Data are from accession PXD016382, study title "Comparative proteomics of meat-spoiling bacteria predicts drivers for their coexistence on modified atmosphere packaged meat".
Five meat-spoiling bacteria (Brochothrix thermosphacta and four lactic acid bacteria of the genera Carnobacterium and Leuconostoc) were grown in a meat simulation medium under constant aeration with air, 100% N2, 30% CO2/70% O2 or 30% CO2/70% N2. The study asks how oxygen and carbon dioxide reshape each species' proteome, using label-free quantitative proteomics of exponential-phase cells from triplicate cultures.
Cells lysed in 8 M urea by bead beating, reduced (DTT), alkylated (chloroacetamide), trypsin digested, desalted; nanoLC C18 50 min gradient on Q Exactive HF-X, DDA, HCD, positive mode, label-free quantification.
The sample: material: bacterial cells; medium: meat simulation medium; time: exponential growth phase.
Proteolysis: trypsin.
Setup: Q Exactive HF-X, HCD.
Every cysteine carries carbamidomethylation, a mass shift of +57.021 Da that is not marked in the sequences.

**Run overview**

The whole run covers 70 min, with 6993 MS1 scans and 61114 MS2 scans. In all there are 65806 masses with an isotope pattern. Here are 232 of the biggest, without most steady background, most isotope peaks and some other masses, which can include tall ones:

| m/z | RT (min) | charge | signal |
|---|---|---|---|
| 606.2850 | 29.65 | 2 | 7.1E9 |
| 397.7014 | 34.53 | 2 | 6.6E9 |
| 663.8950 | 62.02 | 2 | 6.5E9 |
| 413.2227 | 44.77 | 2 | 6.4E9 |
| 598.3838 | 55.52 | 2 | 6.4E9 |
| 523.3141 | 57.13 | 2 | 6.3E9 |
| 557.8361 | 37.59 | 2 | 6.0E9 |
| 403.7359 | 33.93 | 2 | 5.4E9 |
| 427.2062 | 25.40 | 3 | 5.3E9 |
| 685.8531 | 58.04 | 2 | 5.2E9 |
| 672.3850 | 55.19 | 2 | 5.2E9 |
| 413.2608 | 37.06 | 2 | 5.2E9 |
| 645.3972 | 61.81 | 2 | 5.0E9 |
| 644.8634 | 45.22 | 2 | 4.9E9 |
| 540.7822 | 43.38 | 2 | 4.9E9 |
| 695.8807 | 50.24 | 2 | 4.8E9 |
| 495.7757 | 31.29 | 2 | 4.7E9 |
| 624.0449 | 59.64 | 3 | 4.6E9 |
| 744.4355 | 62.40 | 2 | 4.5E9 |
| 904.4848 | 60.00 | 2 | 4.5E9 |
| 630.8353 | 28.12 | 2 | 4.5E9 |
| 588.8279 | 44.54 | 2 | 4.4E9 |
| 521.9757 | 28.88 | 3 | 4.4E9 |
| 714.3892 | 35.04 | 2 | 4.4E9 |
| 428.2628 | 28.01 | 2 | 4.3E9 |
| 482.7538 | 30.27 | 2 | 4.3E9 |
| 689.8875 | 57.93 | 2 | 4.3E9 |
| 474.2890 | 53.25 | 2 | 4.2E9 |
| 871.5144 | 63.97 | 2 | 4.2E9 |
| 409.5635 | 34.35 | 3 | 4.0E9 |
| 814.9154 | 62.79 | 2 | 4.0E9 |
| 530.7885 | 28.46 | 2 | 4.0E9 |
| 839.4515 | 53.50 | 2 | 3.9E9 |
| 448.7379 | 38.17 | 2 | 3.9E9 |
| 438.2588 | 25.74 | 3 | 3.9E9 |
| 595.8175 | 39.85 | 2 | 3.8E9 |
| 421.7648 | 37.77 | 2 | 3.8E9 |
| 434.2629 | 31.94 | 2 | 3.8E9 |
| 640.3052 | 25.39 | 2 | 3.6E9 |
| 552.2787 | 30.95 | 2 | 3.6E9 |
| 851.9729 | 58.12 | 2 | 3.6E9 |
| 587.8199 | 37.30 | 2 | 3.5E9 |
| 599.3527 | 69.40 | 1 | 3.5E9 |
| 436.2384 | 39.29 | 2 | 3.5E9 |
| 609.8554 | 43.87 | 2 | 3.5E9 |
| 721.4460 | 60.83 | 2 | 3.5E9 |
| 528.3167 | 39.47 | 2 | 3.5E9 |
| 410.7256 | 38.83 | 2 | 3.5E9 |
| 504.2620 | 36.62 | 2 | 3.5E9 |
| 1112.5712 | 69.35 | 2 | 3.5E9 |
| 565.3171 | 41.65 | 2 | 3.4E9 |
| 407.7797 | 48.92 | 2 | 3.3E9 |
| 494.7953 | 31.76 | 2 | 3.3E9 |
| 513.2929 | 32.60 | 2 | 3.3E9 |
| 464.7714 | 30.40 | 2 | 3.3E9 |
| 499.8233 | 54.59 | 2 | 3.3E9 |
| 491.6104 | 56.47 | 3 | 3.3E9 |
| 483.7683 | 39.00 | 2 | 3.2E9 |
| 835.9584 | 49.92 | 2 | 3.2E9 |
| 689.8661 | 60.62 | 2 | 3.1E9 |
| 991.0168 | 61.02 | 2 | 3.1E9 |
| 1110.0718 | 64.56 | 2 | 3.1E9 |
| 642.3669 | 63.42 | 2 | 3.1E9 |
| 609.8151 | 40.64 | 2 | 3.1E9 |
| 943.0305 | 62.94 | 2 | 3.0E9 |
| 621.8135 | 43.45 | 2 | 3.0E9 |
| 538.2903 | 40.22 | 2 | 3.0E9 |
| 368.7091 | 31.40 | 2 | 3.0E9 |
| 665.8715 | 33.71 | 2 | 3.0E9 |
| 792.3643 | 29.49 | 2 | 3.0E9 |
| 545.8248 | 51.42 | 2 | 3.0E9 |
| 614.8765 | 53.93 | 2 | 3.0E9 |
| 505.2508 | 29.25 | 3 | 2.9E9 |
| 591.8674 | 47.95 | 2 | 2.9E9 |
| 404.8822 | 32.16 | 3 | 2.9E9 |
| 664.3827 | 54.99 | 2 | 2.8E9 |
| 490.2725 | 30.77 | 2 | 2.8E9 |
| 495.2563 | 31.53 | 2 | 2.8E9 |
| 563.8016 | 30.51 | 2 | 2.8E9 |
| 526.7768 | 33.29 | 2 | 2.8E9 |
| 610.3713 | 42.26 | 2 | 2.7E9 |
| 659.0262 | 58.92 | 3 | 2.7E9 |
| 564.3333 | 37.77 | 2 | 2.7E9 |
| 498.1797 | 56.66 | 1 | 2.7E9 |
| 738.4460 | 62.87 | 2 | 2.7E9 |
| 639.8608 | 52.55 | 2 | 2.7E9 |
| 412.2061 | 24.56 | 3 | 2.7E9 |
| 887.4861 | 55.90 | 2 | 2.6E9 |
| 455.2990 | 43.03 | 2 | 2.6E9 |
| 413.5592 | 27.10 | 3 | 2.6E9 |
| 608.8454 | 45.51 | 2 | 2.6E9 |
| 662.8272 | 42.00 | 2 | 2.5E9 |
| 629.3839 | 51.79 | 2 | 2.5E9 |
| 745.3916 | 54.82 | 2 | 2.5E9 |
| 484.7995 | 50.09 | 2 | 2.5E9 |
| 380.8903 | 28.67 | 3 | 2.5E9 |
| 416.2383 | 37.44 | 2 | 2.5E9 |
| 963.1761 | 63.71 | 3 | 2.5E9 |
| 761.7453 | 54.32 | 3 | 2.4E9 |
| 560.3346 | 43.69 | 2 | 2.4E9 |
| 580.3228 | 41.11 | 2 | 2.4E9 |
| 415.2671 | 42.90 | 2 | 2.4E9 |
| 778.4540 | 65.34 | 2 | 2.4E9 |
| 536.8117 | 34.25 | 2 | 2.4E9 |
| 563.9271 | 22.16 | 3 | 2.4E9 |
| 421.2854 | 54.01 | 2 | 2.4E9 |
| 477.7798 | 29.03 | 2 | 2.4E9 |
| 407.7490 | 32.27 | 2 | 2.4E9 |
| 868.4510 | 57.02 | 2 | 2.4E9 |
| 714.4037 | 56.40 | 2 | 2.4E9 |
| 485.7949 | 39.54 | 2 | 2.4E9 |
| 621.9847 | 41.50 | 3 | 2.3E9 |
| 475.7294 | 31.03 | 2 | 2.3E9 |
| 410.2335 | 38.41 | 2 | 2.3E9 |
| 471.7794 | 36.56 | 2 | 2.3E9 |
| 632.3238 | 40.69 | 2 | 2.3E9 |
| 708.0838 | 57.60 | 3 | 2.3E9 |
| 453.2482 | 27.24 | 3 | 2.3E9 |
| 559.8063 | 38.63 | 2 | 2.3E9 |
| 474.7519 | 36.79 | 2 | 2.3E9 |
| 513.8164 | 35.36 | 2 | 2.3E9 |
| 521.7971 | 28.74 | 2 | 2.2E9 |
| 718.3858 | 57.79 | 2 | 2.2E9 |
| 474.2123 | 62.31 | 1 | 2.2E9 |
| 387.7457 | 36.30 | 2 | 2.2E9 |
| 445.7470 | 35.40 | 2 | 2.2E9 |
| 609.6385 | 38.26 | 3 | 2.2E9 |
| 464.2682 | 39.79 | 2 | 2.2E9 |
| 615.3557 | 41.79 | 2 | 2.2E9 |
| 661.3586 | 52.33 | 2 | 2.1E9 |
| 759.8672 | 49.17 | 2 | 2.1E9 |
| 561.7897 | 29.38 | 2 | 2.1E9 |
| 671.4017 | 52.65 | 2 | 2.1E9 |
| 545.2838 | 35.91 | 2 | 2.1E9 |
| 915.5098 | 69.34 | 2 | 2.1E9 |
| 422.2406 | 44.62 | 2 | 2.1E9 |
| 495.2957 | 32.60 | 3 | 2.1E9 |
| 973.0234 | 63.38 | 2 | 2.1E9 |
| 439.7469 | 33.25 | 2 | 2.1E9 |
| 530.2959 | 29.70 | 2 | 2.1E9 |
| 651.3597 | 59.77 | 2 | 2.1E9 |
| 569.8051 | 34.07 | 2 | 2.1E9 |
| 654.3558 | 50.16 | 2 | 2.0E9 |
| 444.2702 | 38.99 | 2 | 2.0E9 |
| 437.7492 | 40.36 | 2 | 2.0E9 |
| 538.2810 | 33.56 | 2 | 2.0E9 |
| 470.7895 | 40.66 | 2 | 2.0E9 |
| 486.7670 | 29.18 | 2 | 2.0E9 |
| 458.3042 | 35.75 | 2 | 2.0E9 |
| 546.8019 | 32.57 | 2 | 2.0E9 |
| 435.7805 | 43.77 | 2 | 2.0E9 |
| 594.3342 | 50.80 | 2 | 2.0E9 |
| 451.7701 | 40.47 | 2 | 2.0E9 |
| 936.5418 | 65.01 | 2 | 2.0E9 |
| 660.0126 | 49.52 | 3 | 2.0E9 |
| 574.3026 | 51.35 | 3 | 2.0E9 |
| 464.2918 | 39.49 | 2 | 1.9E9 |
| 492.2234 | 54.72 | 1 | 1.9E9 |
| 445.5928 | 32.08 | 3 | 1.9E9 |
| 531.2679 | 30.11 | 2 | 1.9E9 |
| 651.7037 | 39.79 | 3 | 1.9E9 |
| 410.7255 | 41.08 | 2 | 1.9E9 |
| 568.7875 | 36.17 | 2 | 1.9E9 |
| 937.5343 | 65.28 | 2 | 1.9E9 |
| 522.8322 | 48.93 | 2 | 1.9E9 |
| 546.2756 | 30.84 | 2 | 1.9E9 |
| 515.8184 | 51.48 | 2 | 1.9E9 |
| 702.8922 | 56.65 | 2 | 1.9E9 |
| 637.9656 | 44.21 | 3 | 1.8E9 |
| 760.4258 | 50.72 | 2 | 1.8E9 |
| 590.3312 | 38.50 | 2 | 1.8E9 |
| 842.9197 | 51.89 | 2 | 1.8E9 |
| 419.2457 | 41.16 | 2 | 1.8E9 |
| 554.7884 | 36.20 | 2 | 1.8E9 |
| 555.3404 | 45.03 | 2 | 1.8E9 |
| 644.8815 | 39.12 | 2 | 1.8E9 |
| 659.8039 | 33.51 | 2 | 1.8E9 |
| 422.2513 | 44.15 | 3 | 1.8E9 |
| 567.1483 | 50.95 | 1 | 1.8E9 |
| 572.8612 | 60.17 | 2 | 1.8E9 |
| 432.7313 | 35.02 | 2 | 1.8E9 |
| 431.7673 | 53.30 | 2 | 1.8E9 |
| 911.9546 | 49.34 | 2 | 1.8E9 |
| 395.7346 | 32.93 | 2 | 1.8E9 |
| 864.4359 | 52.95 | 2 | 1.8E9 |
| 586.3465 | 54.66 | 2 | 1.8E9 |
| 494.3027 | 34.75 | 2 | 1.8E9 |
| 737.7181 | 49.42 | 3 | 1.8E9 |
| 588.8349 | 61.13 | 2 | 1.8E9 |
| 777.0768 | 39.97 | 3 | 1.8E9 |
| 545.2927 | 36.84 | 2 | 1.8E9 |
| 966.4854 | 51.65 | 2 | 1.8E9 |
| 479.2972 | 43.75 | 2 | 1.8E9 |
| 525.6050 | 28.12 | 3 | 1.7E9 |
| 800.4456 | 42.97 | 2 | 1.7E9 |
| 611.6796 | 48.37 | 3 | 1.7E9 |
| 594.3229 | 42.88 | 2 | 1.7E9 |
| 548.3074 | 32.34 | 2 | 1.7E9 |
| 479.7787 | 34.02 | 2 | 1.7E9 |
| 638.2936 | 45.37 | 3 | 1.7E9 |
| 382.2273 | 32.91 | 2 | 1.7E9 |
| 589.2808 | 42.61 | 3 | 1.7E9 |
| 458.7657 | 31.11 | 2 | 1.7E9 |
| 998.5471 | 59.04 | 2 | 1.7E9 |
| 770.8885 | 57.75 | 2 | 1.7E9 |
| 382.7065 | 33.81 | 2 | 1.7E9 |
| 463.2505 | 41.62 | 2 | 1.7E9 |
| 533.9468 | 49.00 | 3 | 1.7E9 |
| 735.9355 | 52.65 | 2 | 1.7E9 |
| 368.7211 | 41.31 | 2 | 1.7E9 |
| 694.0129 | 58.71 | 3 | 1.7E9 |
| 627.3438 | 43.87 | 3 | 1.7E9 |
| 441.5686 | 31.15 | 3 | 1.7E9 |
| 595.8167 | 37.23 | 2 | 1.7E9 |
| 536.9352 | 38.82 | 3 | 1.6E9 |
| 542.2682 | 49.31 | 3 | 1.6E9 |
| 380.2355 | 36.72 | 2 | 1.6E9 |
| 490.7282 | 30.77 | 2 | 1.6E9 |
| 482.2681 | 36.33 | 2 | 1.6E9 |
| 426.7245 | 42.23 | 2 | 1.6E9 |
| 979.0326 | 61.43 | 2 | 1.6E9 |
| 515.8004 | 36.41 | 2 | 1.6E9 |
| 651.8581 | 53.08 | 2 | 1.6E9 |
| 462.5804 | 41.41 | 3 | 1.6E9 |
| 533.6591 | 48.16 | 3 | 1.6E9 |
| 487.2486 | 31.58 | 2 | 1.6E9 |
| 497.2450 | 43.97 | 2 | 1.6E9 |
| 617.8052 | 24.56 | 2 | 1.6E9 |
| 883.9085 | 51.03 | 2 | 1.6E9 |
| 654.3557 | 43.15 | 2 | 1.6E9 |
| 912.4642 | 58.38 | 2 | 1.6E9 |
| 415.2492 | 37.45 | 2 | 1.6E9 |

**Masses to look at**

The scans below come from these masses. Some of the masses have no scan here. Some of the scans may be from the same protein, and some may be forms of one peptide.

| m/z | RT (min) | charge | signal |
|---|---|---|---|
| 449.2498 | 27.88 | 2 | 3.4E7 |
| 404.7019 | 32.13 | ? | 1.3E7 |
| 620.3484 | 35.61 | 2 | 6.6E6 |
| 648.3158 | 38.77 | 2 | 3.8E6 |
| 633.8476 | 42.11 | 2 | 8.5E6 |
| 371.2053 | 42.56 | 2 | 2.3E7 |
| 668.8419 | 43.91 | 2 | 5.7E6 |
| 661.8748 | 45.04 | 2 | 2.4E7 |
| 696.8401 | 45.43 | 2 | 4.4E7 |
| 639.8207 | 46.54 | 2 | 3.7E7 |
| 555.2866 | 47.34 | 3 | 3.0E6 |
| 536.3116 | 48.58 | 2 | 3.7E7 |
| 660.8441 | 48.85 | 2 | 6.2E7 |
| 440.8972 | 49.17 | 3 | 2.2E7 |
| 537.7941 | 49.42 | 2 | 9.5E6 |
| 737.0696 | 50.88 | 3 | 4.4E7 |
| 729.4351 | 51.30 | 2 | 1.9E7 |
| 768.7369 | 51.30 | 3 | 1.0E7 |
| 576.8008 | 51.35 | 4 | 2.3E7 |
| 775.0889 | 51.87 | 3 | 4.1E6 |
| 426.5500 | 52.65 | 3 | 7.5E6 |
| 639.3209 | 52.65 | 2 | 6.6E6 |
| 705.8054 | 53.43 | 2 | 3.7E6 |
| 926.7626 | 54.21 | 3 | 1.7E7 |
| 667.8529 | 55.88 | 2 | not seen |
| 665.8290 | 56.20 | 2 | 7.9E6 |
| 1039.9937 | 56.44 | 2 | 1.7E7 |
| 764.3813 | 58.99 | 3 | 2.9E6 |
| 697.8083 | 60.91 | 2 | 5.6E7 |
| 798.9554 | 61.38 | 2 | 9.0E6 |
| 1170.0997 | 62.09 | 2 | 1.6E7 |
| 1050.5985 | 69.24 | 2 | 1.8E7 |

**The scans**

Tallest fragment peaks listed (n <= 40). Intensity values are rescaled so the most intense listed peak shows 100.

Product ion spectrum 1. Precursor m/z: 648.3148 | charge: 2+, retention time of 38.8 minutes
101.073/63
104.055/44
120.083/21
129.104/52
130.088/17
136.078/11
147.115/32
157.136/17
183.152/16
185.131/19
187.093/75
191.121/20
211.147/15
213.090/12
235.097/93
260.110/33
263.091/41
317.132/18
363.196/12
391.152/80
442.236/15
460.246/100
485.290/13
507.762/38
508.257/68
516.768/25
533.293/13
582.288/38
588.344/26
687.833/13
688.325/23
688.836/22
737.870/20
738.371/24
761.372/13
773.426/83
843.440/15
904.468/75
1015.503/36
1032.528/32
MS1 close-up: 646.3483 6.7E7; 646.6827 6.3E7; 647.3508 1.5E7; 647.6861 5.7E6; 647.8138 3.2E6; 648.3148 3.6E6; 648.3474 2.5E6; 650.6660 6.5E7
Suggested sequence: AFDSIEM(+15.99)PVNR selected as M+1, unlikely
Protein: Peptidase M16 (CKN69_12490, A0A2R8A1J8), if the peptide is right
Ion assignments:
y(4): 485.290
y(6): 761.372
a(2): 191.121
imm(M): 104.055
imm(F): 120.083

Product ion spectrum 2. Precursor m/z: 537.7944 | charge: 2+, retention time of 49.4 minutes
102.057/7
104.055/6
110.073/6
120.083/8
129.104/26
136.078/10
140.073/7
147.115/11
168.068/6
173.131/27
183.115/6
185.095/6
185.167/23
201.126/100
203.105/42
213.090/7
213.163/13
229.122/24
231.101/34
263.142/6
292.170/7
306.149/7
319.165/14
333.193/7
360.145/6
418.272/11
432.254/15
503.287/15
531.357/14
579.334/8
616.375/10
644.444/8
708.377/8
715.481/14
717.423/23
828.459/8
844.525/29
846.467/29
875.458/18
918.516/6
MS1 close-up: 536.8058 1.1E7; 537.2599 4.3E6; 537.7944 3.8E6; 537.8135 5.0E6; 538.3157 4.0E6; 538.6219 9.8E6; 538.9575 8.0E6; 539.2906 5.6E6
Suggested sequence: DLETLALGDK, confident
Protein: Aspartokinase (MX635_10000, A0AAW8RBD0)
Ion assignments:
y(1): 147.115
y(3): 319.165
y(4): 432.254
y(5): 503.287
y(6): 616.375
y(7): 717.423
y(8): 846.467
b(2): 229.122
y(1)-18: 129.104
y(8)-18: 828.459
a(2): 201.126
imm(E): 102.057
Apparently also in the isolation window: TEEAILSALK (2+), giving b(2) 231.101, b(3) 360.145, y(4) 418.272, y(5) 531.357, y(6) 644.444, y(7) 715.481, y(8) 844.525

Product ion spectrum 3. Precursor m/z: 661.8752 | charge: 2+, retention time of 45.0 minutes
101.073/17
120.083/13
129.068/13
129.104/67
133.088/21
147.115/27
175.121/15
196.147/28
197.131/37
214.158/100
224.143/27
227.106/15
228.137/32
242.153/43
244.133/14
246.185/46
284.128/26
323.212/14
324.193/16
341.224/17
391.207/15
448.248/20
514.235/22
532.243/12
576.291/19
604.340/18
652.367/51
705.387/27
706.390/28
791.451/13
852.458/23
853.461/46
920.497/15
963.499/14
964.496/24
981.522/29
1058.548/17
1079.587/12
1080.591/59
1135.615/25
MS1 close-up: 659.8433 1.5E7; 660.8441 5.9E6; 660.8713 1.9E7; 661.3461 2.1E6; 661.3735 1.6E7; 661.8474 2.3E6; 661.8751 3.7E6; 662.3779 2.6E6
Suggested sequence: no peptide assigned

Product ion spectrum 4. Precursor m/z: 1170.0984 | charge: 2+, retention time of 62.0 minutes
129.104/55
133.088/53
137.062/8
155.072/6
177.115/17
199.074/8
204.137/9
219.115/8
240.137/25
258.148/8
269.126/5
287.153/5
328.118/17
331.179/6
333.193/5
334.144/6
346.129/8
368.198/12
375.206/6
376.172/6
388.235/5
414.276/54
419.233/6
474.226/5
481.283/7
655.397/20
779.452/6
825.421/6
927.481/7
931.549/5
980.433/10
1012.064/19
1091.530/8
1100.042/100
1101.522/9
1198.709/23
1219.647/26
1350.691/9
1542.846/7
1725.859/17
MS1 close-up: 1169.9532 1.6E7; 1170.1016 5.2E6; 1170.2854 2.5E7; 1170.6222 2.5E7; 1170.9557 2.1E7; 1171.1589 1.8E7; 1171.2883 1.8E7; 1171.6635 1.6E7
Suggested sequence: TYSLFTTNYGSIDNSFIPLGK selected as M+1, unlikely or TYSLFTTN(+0.98)YGSIDNSFIPLGK, unlikely or TYSLFTTNYGSIDN(+0.98)SFIPLGK, unlikely
Protein: Peptidase M16 (CKN69_12490, A0A2R8A1J8), if the peptide is right
Ion assignments, assuming the first:
y(2): 204.137
y(4): 414.276
b(3)-18: 334.144

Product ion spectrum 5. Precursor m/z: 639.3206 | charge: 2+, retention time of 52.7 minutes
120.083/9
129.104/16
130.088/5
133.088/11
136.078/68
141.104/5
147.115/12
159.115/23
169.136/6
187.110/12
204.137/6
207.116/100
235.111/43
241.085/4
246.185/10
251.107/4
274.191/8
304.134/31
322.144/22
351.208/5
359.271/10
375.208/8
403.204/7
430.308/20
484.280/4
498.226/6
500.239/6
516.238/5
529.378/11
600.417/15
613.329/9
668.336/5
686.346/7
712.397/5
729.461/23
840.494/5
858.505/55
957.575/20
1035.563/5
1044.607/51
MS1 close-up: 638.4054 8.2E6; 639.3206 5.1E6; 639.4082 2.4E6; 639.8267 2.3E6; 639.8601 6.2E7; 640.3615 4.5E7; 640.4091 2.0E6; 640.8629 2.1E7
Suggested sequence: EEGDIFHVFGK, probable
Protein: Peptidase M16 (CKN69_12490, A0A2R8A1J8)
Ion assignments:
y(1): 147.115
y(2): 204.137
y(3): 351.208
y(1)-17: 130.088
y(2)-17: 187.110
b(2)-18: 241.085
imm(F): 120.083

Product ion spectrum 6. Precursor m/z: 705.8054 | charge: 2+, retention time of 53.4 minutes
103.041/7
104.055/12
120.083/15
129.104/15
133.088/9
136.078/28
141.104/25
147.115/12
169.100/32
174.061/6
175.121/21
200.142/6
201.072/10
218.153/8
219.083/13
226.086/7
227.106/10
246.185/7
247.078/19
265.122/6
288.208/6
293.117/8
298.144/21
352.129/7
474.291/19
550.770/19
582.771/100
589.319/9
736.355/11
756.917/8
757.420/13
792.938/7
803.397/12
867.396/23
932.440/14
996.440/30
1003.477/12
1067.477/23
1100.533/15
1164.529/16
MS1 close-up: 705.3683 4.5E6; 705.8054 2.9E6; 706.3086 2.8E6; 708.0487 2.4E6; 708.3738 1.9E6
Suggested sequence: MDPAEMM(+15.99)DWIR, probable
Protein: Peptidase M16 (CKN69_12490, A0A2R8A1J8)
Ion assignments:
y(1): 175.121
y(2): 288.208
y(3): 474.291
y(4): 589.319
y(5): 736.355
y(6): 867.396
y(7): 996.440
y(8): 1067.477
y(9): 1164.529
y(9)(2+): 582.771
b(2): 247.078
y(6)-64: 803.397
y(7)-64: 932.440
y(8)-64: 1003.477
y(9)-64: 1100.533
y(9)-64(2+): 550.770
a(2): 219.083
int PA-28: 141.104
int PA: 169.100
int PAE: 298.144
imm(M): 104.055

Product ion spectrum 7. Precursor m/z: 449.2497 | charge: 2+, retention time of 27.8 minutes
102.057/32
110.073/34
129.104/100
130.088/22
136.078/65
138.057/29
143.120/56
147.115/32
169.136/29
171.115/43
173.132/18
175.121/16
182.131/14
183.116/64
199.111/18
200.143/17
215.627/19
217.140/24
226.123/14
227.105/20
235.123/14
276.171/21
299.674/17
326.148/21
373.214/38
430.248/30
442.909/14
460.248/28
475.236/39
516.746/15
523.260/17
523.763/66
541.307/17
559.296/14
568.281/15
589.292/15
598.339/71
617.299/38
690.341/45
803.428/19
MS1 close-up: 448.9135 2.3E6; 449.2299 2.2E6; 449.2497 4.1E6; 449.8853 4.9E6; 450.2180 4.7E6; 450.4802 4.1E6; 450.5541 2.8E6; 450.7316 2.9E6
Suggested sequence: GIEPAPTGR, probable
Protein: Peptidase M16 (CKN69_12490, A0A2R8A1J8)
Ion assignments:
y(1): 175.121
y(4): 430.248
y(4)(2+): 215.627
y(6): 598.339
y(6)(2+): 299.674
b(2): 171.115
a(2): 143.120
imm(E): 102.057

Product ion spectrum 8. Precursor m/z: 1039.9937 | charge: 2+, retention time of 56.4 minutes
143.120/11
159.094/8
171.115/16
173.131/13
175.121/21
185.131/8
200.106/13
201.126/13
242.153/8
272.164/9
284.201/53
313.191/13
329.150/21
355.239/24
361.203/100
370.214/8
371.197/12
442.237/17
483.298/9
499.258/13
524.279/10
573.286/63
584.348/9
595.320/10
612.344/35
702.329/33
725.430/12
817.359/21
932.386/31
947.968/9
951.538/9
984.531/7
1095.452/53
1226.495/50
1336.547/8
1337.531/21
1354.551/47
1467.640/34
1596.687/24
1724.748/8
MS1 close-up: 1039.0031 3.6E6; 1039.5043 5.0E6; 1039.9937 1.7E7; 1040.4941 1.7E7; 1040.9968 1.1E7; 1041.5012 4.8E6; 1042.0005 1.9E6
Suggested sequence: GIIAQEIQMYDDEPDWR, confident
Protein: Peptidase M16 (CKN69_12490, A0A2R8A1J8)
Ion assignments:
y(1): 175.121
y(2): 361.203
y(4): 573.286
y(5): 702.329
y(6): 817.359
y(7): 932.386
y(8): 1095.452
y(9): 1226.495
y(10): 1354.551
y(11): 1467.640
y(12): 1596.687
y(13): 1724.748
b(2): 171.115
b(3): 284.201
b(4): 355.239
b(5): 483.298
b(6): 612.344
b(7): 725.430
b(9): 984.531
y(10)-18: 1336.547
y(10)-17: 1337.531
b(6)-17: 595.320
a(2): 143.120
a(6): 584.348
int IA: 185.131
int AQ: 200.106
int IQ: 242.153
int IAQ: 313.191
int AQE: 329.150
int QEI: 371.197
int IAQE: 442.237
int QEIQ: 499.258
imm(W): 159.094

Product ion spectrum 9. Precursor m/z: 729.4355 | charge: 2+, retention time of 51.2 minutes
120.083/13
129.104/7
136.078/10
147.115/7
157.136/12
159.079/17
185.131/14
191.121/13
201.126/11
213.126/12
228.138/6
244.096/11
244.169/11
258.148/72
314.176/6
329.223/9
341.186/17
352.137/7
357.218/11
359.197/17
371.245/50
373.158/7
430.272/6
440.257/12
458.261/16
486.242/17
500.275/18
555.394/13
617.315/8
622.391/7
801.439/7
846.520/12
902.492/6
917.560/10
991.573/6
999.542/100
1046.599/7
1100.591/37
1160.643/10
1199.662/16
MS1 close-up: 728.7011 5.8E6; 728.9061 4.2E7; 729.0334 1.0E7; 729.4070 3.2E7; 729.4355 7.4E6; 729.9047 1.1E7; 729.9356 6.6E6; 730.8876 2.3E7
Suggested sequence: ALLNEAYQPVLVK, probable
Protein: Aspartokinase (MX635_10000, A0AAW8RBD0)
Ion assignments:
y(1): 147.115
y(5): 555.394
y(7): 846.520
y(8): 917.560
y(9): 1046.599
y(10): 1160.643
b(2): 185.131
y(1)-18: 129.104
a(2): 157.136
imm(Y): 136.078
Apparently also in the isolation window: TGVVTPTAIMDPVR (2+), giving b(2) 159.079, b(3) 258.148, b(4) 357.218, y(3) 371.245, y(5) 617.315, y(7) 801.439, y(8) 902.492, y(9) 999.542, y(10) 1100.591, y(11) 1199.662

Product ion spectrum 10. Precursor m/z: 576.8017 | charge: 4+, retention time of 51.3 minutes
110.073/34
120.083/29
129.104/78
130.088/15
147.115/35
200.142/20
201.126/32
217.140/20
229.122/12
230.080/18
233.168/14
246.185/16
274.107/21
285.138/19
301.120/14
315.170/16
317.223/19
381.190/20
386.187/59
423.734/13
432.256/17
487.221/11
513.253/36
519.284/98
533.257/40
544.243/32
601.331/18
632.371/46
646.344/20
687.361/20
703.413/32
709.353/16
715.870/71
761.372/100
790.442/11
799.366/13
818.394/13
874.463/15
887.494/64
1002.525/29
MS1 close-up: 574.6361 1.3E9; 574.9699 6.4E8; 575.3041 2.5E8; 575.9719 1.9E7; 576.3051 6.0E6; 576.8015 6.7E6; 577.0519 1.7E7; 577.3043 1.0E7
Suggested sequence: TFHFIDIGGDAKDPSALSDAVK, confident
Protein: Peptidase M16 (CKN69_12490, A0A2R8A1J8)
Ion assignments:
y(1): 147.115
y(2): 246.185
y(3): 317.223
y(4): 432.256
y(5): 519.284
y(6): 632.371
y(7): 703.413
y(8): 790.442
y(9): 887.494
y(10): 1002.525
y(12)(2+): 601.331
y(14)(2+): 687.361
y(15)(2+): 715.870
b(3): 386.187
b(4): 533.257
b(5): 646.344
b(6): 761.372
b(6)(2+): 381.190
b(7): 874.463
b(13)(2+): 709.353
y(1)-18: 129.104
y(1)-17: 130.088
int AK: 200.142
int LS: 201.126
int ID: 229.122
int GGD: 230.080
int SDA: 274.107
int FH: 285.138
int GGDA: 301.120
int DAK: 315.170
int HFID: 513.253
imm(H): 110.073
imm(F): 120.083

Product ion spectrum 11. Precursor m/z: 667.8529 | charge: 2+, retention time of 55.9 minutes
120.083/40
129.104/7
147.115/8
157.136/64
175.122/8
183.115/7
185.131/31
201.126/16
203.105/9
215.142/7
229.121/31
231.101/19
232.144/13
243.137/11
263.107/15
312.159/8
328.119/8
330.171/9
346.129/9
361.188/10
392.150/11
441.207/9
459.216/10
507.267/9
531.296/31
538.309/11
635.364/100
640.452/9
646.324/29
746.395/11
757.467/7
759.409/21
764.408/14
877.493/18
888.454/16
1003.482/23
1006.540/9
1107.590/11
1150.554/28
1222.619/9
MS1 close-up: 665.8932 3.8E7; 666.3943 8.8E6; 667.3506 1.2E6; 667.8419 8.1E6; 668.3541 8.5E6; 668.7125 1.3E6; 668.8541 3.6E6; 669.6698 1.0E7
Suggested sequence: no reliable match

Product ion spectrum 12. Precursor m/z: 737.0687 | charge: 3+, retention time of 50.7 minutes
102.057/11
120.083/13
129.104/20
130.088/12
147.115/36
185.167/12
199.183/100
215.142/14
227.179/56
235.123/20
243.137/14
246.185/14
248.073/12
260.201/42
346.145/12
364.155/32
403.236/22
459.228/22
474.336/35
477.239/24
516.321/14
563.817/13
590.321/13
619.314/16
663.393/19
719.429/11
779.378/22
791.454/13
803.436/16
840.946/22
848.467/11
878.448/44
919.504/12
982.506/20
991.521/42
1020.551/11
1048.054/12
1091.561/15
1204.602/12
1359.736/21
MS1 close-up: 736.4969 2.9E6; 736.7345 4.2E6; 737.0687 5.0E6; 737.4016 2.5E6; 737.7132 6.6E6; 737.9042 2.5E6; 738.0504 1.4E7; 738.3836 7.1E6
Suggested sequence: ILETAPHSPELTAENLTMIK selected as M+1, probable
Protein: Peptidase M16 (CKN69_12490, A0A2R8A1J8)
Ion assignments:
y(1): 147.115
y(2): 260.201
y(7): 848.467
y(8): 919.504
y(9): 1020.551
y(12): 1359.736
y(15)(2+): 840.946
y(18)(2+): 991.521
y(19)(2+): 1048.054
b(2): 227.179
y(1)-18: 129.104
y(1)-17: 130.088
y(18)-18(2+): 982.506
a(2): 199.183
int LT: 215.142
int PH: 235.123
int LE: 243.137
imm(E): 102.057

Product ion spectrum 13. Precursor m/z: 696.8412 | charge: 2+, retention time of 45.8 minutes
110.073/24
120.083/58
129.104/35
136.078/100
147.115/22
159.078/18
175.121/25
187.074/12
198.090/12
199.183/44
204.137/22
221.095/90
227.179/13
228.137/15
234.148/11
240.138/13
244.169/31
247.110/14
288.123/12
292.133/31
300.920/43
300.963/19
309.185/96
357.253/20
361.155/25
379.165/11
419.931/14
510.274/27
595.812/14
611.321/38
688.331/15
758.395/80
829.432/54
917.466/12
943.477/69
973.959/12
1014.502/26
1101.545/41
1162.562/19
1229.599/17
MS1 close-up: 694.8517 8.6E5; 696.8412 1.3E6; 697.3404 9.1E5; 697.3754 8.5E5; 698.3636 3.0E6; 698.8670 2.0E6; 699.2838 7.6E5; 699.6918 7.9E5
Suggested sequence: YGASANAFTSFTR, confident
Protein: Peptidase M16 (CKN69_12490, A0A2R8A1J8)
Ion assignments:
y(1): 175.121
y(4): 510.274
y(5): 611.321
y(6): 758.395
y(7): 829.432
y(8): 943.477
y(9): 1014.502
y(10): 1101.545
y(12): 1229.599
b(2): 221.095
b(3): 292.133
b(4): 379.165
b(4)-18: 361.155
precursor-17(2+): 688.331
int AS: 159.078
imm(F): 120.083
imm(Y): 136.078

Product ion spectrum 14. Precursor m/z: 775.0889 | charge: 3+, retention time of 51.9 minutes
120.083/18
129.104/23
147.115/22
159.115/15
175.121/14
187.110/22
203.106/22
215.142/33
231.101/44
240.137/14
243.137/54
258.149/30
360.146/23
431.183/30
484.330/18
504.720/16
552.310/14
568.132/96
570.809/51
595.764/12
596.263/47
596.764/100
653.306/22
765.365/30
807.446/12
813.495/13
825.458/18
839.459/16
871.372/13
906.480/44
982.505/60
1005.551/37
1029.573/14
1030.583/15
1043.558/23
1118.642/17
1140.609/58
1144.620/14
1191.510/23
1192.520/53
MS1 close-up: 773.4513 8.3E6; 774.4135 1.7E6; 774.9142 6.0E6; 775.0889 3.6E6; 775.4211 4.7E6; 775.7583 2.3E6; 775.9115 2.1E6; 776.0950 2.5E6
Suggested sequence: EKSPGAVVGIASSPGFSSIYIEK, probable
Protein: Aspartokinase (MX635_10000, A0AAW8RBD0)
Ion assignments:
y(1): 147.115
y(4): 552.310
y(7): 839.459
y(9): 1043.558
y(10): 1140.609
y(10)(2+): 570.809
b(2): 258.149
b(9): 825.458
y(1)-18: 129.104
b(2)-18: 240.137
b(9)-18: 807.446
imm(F): 120.083
Apparently also in the isolation window: TEEALVNQDAFALK (2+), giving b(2) 231.101, b(3) 360.146, b(4) 431.183, y(8) 906.480, y(9) 1005.551, y(10) 1118.642

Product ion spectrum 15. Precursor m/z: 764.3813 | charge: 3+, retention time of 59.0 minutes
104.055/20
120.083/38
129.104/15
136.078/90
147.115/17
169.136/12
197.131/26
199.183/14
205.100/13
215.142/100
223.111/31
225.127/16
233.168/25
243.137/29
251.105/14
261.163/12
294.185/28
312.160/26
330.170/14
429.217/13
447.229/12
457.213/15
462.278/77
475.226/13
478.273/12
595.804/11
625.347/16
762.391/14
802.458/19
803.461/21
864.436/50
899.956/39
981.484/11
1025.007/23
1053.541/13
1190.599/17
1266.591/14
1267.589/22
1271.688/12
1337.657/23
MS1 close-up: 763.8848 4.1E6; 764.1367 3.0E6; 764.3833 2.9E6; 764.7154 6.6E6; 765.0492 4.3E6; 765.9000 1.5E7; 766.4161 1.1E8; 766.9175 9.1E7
Suggested sequence: ELSYAGFSVFHDEALYPAFK, confident
Protein: Aspartokinase (MX635_10000, A0AAW8RBD0)
Ion assignments:
y(1): 147.115
y(2): 294.185
y(4): 462.278
y(5): 625.347
y(9): 1053.541
y(10): 1190.599
y(10)(2+): 595.804
y(13)(2+): 762.391
y(15)(2+): 864.436
y(16)(2+): 899.956
y(17)(2+): 981.484
y(18)(2+): 1025.007
b(2): 243.137
b(3): 330.170
y(1)-18: 129.104
b(2)-18: 225.127
b(3)-18: 312.160
b(4)-18: 475.226
a(2): 215.142
int GF: 205.100
int SY-28: 223.111
int SY: 251.105
imm(F): 120.083
imm(Y): 136.078

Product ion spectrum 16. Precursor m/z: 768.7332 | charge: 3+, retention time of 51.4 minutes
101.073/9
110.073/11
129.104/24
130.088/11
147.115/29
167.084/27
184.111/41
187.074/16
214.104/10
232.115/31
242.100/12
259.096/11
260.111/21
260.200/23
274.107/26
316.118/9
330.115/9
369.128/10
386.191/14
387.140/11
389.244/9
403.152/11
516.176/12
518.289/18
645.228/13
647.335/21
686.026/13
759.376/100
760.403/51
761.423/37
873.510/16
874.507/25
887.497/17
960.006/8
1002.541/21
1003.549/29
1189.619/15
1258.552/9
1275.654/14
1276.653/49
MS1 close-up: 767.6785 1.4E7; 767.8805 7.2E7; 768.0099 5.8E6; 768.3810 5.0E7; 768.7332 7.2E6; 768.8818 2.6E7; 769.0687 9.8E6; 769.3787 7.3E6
Suggested sequence: TFHFIDIGGDAKDPSALSDAVK, possible
Protein: Peptidase M16 (CKN69_12490, A0A2R8A1J8), if the peptide is right
Ion assignments:
y(1): 147.115
y(9): 887.497
y(19)(2+): 960.006
y(1)-17: 130.088
imm(H): 110.073

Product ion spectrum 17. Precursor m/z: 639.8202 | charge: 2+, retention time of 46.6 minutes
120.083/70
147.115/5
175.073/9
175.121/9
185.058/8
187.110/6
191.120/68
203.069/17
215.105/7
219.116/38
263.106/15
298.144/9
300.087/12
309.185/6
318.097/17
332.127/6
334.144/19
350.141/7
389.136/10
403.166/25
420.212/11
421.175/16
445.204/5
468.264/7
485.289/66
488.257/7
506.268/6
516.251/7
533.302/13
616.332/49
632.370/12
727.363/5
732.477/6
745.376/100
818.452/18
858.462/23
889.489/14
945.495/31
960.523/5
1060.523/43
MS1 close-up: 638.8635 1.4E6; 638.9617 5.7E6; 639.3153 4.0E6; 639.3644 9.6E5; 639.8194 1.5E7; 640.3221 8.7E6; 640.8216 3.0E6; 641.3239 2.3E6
Suggested sequence: AFDSIEMPVNR, confident
Protein: Peptidase M16 (CKN69_12490, A0A2R8A1J8)
Ion assignments:
y(1): 175.121
y(4): 485.289
y(5): 616.332
y(6): 745.376
y(7): 858.462
y(8): 945.495
y(9): 1060.523
b(2): 219.116
b(3): 334.144
b(4): 421.175
y(4)-17: 468.264
y(6)-18: 727.363
b(4)-18: 403.166
b(5)-18: 516.251
a(2): 191.120
int DS-28: 175.073
int DS-18: 185.058
int DS: 203.069
int FD: 263.106
int FDS-18: 332.127
int FDS: 350.141
imm(F): 120.083

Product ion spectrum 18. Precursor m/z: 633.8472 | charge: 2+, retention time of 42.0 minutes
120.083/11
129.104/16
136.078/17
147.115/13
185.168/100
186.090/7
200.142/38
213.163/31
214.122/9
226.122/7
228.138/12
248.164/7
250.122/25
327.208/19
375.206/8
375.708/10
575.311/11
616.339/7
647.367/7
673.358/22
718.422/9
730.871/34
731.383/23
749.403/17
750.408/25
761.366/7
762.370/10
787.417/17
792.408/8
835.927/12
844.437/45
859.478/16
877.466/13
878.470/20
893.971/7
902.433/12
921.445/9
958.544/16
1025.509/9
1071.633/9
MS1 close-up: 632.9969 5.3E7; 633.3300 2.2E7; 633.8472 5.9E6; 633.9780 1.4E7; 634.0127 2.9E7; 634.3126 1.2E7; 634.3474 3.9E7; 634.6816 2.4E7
Suggested sequence: FGGSSLASATQLK, probable
Protein: Aspartokinase (MX635_10000, A0AAW8RBD0)
Ion assignments:
y(1): 147.115
y(6): 647.367
y(7): 718.422
imm(F): 120.083

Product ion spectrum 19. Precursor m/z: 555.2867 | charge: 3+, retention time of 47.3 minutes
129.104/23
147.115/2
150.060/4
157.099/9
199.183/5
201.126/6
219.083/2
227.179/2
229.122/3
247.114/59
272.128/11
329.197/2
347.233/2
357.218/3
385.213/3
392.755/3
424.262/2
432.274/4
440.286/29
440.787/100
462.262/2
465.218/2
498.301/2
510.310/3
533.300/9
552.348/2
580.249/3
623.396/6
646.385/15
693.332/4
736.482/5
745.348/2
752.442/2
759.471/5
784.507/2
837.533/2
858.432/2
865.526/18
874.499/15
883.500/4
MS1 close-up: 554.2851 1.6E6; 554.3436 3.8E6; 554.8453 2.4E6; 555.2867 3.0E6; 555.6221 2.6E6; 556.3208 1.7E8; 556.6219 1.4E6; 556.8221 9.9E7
Suggested sequence: ADDKVTDLLIDCGTK, probable
Protein: Aspartokinase (MX635_10000, A0AAW8RBD0)
Ion assignments:
y(1): 147.115
y(4): 465.218
y(5): 580.249
y(6): 693.332
b(7): 745.348
b(8): 858.432
y(1)-18: 129.104

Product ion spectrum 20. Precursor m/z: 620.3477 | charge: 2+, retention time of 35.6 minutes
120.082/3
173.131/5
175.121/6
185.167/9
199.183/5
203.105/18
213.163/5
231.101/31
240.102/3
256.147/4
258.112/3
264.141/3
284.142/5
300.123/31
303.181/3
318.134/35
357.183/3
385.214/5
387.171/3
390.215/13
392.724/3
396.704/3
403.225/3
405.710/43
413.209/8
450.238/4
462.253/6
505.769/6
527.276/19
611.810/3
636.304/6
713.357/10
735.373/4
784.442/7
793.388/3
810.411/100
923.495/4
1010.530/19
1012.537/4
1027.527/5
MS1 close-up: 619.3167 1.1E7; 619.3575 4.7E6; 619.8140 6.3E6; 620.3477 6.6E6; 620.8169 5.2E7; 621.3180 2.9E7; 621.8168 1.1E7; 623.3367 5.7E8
Suggested sequence: IVENPGVIQDR, probable
Protein: MarR family transcriptional regulator (MX635_12345, A0AAW8RFD6)
Ion assignments:
y(1): 175.121
y(7): 784.442
y(7)(2+): 392.724
y(9): 1027.527
b(2): 213.163
a(2): 185.167
Apparently also in the isolation window: TESLPWHSAGR (2+), giving b(2) 231.101, y(3) 303.181, b(3) 318.134, y(4) 390.215, y(5) 527.276, y(6) 713.357, y(7) 810.411, y(8) 923.495, y(9) 1010.530

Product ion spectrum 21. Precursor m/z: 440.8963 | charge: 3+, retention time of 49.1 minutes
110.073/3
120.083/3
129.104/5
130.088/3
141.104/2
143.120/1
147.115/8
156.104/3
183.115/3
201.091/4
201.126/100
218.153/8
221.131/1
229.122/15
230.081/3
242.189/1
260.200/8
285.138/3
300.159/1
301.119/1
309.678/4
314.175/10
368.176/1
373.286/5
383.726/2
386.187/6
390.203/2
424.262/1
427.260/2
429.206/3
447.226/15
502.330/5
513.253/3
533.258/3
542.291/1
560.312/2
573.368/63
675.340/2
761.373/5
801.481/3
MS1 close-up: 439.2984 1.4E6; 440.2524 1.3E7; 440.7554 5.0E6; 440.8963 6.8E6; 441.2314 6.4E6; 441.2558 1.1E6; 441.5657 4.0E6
Relative to scan 10, the neutral mass is about 983.51 Da lighter. Shared peaks include scan 10's b(3), b(4), b(6) and y(1).
Suggested sequence: TFHFIDIGGDAK, confident
Protein: Peptidase M16 (CKN69_12490, A0A2R8A1J8)
Ion assignments:
y(1): 147.115
y(2): 218.153
y(4): 390.203
y(5): 447.226
y(6): 560.312
y(7): 675.340
b(3): 386.187
b(4): 533.258
b(6): 761.373
y(1)-18: 129.104
y(1)-17: 130.088
y(2)-17: 201.126
b(3)-18: 368.176
a(2): 221.131
int ID: 229.122
int GGD: 230.081
int FH: 285.138
int GGDA: 301.119
int HFID: 513.253
imm(H): 110.073
imm(F): 120.083

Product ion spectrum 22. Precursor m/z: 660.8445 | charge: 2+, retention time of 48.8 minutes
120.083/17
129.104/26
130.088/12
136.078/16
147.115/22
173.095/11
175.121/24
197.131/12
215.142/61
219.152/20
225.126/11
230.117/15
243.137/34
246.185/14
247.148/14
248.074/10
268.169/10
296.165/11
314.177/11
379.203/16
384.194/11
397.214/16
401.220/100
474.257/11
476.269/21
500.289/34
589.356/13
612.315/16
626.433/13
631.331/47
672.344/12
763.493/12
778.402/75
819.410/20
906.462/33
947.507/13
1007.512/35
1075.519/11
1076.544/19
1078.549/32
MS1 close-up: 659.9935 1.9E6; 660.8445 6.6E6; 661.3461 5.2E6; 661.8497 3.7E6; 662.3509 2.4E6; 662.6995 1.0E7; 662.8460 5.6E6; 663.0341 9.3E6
Suggested sequence: ELATQFMVPER, confident
Protein: Peptidase M16 (CKN69_12490, A0A2R8A1J8)
Ion assignments:
y(1): 175.121
y(3): 401.220
y(4): 500.289
y(5): 631.331
y(6): 778.402
y(7): 906.462
y(8): 1007.512
y(9): 1078.549
b(2): 243.137
b(3): 314.177
y(3)-17: 384.194
b(2)-18: 225.126
b(3)-18: 296.165
b(4)-18: 397.214
b(6)-18: 672.344
a(2): 215.142
int AT: 173.095
int VP: 197.131
int TQ: 230.117
imm(F): 120.083

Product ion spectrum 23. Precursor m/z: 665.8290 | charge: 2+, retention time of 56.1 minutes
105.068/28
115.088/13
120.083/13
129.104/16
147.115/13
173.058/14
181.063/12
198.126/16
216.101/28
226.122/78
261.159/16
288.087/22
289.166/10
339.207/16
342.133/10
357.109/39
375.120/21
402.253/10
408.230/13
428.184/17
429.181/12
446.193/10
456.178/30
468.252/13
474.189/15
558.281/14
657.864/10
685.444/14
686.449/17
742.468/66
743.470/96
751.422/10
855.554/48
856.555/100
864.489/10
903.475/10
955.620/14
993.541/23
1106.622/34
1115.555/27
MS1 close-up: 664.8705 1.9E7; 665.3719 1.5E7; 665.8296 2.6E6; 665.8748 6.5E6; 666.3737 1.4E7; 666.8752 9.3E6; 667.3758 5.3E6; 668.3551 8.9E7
Suggested sequence: SQPDYFLDAFK, probable
Protein: Aspartokinase (MX635_10000, A0AAW8RBD0)
Ion assignments:
y(1): 147.115
y(7): 903.475
y(9): 1115.555
y(9)(2+): 558.281
b(2): 216.101
b(4): 428.184
y(1)-18: 129.104
imm(F): 120.083
Apparently also in the isolation window: DGDSVIGGLLINR (2+), giving b(2) 173.058, b(3) 288.087, y(2) 289.166, b(4) 375.120, y(3) 402.253, b(5) 474.189, y(6) 685.444, y(7) 742.468, y(8) 855.554

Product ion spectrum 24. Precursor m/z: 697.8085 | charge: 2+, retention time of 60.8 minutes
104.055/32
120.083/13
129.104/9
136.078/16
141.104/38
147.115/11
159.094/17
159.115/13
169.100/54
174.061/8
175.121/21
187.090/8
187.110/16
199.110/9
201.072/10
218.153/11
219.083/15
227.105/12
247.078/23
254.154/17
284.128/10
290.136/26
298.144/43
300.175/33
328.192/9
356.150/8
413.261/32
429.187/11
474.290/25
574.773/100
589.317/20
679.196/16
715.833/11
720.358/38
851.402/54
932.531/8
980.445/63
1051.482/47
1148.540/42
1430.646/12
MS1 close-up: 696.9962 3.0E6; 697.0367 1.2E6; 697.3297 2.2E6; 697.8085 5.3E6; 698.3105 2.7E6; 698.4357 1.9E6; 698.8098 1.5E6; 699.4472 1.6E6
Compared with scan 6, this peptide measures about 15.99 Da lighter. Shared peaks include that scan's b(2), y(1), y(3) and y(4). Moved by the same mass: that scan's y(5) to 720.358, y(6) to 851.402, y(7) to 980.445, y(8) to 1051.482, y(9) to 1148.540.
Suggested sequence: MDPAEMMDWIR, confident
Protein: Peptidase M16 (CKN69_12490, A0A2R8A1J8)
Ion assignments:
y(1): 175.121
y(3): 474.290
y(4): 589.317
y(5): 720.358
y(6): 851.402
y(7): 980.445
y(8): 1051.482
y(9): 1148.540
y(9)(2+): 574.773
b(2): 247.078
a(2): 219.083
int PA-28: 141.104
int PA: 169.100
int DPA: 284.128
int PAE: 298.144
int WI: 300.175
int PAEM: 429.187
imm(M): 104.055
imm(W): 159.094

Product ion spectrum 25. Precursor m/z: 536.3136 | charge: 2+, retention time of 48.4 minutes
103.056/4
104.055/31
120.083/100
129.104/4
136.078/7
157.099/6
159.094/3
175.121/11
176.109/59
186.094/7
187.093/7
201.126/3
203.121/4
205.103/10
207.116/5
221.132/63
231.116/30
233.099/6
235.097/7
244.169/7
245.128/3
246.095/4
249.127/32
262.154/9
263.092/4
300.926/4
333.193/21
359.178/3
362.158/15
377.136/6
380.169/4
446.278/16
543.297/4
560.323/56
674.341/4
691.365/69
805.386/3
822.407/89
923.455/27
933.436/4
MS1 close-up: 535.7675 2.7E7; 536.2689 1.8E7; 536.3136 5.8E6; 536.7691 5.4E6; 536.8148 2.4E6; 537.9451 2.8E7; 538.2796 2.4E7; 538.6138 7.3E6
Suggested sequence: MSVFHILPK, possible
Protein: Peptidase M16 (CKN69_12490, A0A2R8A1J8), if the peptide is right
Ion assignments:
y(2): 244.169
imm(M): 104.055
imm(F): 120.083

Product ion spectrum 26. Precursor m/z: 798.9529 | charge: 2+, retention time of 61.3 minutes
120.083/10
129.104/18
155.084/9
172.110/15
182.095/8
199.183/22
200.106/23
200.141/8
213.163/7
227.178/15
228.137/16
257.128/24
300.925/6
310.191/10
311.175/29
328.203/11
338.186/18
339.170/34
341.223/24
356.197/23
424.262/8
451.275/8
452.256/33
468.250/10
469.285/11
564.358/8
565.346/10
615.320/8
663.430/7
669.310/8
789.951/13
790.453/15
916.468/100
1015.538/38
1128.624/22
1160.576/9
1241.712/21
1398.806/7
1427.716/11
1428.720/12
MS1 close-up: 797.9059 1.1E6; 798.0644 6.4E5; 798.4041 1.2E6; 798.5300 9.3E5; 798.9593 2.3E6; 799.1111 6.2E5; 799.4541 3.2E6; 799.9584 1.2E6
Suggested sequence: QAGVLIVPGFFGYTK, confident
Protein: Aspartokinase (MX635_10000, A0AAW8RBD0)
Ion assignments:
y(4): 468.250
y(5): 615.320
y(8): 916.468
y(9): 1015.538
y(10): 1128.624
y(11): 1241.712
b(2): 200.106
b(3): 257.128
b(4): 356.197
b(5): 469.285
y(1)-18: 129.104
b(2)-18: 182.095
b(4)-18: 338.186
b(4)-17: 339.170
b(5)-18: 451.275
b(5)-17: 452.256
b(6)-18: 564.358
b(6)-17: 565.346
b(7)-18: 663.430
a(2): 172.110
a(4): 328.203
precursor-18(2+): 789.951
int PG: 155.084
int LI-28: 199.183
int VL: 213.163
int LI: 227.178
int AGV: 228.137
int AGVL: 341.223
int PGFFGY: 669.310
imm(F): 120.083
precursor-18(2+) isotope: 790.453

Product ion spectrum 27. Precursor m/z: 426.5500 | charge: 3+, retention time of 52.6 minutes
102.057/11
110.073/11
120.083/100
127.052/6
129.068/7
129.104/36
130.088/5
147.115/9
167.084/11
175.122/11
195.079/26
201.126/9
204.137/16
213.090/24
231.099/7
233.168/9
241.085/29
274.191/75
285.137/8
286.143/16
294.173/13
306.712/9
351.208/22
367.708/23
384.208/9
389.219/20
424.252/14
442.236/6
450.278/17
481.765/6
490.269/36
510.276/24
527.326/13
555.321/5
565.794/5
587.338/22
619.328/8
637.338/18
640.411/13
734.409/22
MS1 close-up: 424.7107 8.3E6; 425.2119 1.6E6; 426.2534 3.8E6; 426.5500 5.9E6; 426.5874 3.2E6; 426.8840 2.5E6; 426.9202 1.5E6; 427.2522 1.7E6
Same neutral mass as scan 5, at another charge and at about the same time. Recurring here: scan 5's y(1), y(2) and y(3).
Suggested sequence: EEGDIFHVFGK, confident
Protein: Peptidase M16 (CKN69_12490, A0A2R8A1J8)
Ion assignments:
y(1): 147.115
y(2): 204.137
y(3): 351.208
y(4): 450.278
y(5): 587.338
y(5)(2+): 294.173
y(6): 734.409
y(6)(2+): 367.708
y(7)(2+): 424.252
y(8)(2+): 481.765
y(9)(2+): 510.276
y(1)-18: 129.104
y(1)-17: 130.088
y(10)-18(2+): 565.794
b(2)-18: 241.085
a(1): 102.057
a(2): 231.099
int FH: 285.137
int GDI: 286.143
int FHV: 384.208
imm(H): 110.073
imm(F): 120.083

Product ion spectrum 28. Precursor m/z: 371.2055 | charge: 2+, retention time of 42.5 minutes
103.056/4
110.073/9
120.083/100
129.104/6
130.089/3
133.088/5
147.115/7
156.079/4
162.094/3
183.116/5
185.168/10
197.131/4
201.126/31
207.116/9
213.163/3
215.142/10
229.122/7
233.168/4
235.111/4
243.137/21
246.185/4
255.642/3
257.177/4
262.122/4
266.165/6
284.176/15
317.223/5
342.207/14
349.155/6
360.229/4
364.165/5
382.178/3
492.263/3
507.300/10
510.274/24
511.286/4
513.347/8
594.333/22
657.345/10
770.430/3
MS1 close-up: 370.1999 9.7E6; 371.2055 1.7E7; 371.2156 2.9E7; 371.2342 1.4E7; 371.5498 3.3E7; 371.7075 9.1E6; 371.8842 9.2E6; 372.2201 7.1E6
Suggested sequence: unidentified

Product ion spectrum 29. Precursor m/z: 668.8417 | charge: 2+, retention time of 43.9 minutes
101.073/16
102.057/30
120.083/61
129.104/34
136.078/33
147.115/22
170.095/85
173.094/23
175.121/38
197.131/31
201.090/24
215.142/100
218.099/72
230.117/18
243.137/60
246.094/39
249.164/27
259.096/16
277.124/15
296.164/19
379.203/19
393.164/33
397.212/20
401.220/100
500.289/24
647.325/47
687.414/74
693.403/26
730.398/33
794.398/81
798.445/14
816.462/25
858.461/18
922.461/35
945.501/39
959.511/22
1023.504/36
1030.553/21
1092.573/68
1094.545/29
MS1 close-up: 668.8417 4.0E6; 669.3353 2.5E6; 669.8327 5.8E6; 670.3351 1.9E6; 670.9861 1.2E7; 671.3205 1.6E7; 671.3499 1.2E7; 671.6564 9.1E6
Relative to scan 22, the neutral mass is about 15.99 Da heavier. Shared peaks include scan 22's b(2), y(1), y(3) and y(4). Moved by the same mass: scan 22's y(5) to 647.325, y(6) to 794.398, y(7) to 922.461, y(8) to 1023.504, y(9) to 1094.545.
Suggested sequence: ELATQFM(+15.99)VPER, confident
Protein: Peptidase M16 (CKN69_12490, A0A2R8A1J8)
Ion assignments:
y(1): 175.121
y(3): 401.220
y(4): 500.289
y(5): 647.325
y(6): 794.398
y(7): 922.461
y(8): 1023.504
y(9): 1094.545
b(2): 243.137
y(6)-64: 730.398
y(7)-64: 858.461
y(8)-64: 959.511
y(9)-64: 1030.553
b(3)-18: 296.164
b(4)-18: 397.212
a(1): 102.057
a(2): 215.142
int AT: 173.094
int VP: 197.131
int TQ: 230.117
imm(Q): 101.073
imm(F): 120.083
Apparently also in the isolation window: NMFEEPTQTLK (2+), giving y(1) 147.115, b(2) 246.094, b(3) 393.164, y(6) 687.414, y(7) 816.462, y(8) 945.501, y(9) 1092.573

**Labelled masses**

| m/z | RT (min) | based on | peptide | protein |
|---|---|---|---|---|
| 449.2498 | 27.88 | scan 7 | GIEPAPTGR | Peptidase M16 (A0A2R8A1J8) |
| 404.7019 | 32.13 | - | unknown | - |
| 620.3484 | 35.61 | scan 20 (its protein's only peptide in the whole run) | IVENPGVIQDR | MarR family transcriptional regulator (A0AAW8RFD6) (rests on one peptide) |
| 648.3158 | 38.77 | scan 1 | AFDSIEM(+15.99)PVNR selected as M+1 (only a guess) | Peptidase M16 (A0A2R8A1J8), if the peptide is right |
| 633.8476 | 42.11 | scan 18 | FGGSSLASATQLK | Aspartokinase (A0AAW8RBD0) |
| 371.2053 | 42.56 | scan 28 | unknown | - |
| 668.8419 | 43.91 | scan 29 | ELATQFM(+15.99)VPER | Peptidase M16 (A0A2R8A1J8) |
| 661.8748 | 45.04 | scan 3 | unknown | - |
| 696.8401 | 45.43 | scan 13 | YGASANAFTSFTR | Peptidase M16 (A0A2R8A1J8) |
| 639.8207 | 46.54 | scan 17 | AFDSIEMPVNR | Peptidase M16 (A0A2R8A1J8) |
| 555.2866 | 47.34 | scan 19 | ADDKVTDLLIDCGTK | Aspartokinase (A0AAW8RBD0) |
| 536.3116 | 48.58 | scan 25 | MSVFHILPK (uncertain) | Peptidase M16 (A0A2R8A1J8), if the peptide is right |
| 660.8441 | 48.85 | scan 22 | ELATQFMVPER | Peptidase M16 (A0A2R8A1J8) |
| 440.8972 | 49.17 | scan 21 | TFHFIDIGGDAK | Peptidase M16 (A0A2R8A1J8) |
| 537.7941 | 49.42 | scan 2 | DLETLALGDK | Aspartokinase (A0AAW8RBD0) |
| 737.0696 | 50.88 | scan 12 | ILETAPHSPELTAENLTMIK selected as M+1 | Peptidase M16 (A0A2R8A1J8) |
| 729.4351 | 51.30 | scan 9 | ALLNEAYQPVLVK | Aspartokinase (A0AAW8RBD0) |
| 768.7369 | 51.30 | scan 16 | TFHFIDIGGDAKDPSALSDAVK (uncertain) | Peptidase M16 (A0A2R8A1J8), if the peptide is right |
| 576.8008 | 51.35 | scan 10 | TFHFIDIGGDAKDPSALSDAVK | Peptidase M16 (A0A2R8A1J8) |
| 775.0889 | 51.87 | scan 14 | EKSPGAVVGIASSPGFSSIYIEK | Aspartokinase (A0AAW8RBD0) |
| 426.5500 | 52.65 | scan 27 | EEGDIFHVFGK | Peptidase M16 (A0A2R8A1J8) |
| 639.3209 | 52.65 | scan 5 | EEGDIFHVFGK | Peptidase M16 (A0A2R8A1J8) |
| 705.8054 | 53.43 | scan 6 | MDPAEMM(+15.99)DWIR | Peptidase M16 (A0A2R8A1J8) |
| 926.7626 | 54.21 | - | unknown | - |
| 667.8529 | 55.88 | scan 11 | unknown | - |
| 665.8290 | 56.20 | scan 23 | SQPDYFLDAFK | Aspartokinase (A0AAW8RBD0) |
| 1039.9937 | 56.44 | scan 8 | GIIAQEIQMYDDEPDWR | Peptidase M16 (A0A2R8A1J8) |
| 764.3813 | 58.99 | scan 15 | ELSYAGFSVFHDEALYPAFK | Aspartokinase (A0AAW8RBD0) |
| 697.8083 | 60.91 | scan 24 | MDPAEMMDWIR | Peptidase M16 (A0A2R8A1J8) |
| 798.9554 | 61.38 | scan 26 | QAGVLIVPGFFGYTK | Aspartokinase (A0AAW8RBD0) |
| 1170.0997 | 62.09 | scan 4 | TYSLFTTNYGSIDNSFIPLGK selected as M+1 (only a guess) | Peptidase M16 (A0A2R8A1J8), if the peptide is right |
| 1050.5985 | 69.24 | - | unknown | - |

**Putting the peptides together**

- Scans 2, 9, 14, 15, 18, 19, 23 and 26: 8 peptides of Aspartokinase (MX635_10000, A0AAW8RBD0). These scans cover residues 6-18, 44-71, 96-116, 173-187, 248-267 and 292-314 of its 449 residues.
- Scans 5, 6, 7, 8, 10, 12, 13, 17, 21, 22, 24, 27 and 29: 10 peptides of Peptidase M16 (CKN69_12490, A0A2R8A1J8). These scans cover residues 77-100, 137-153, 208-218, 246-256, 265-273, 319-340, 342-361 and 409-419 of its 433 residues. Scans 1, 4, 16 and 25 may belong here too.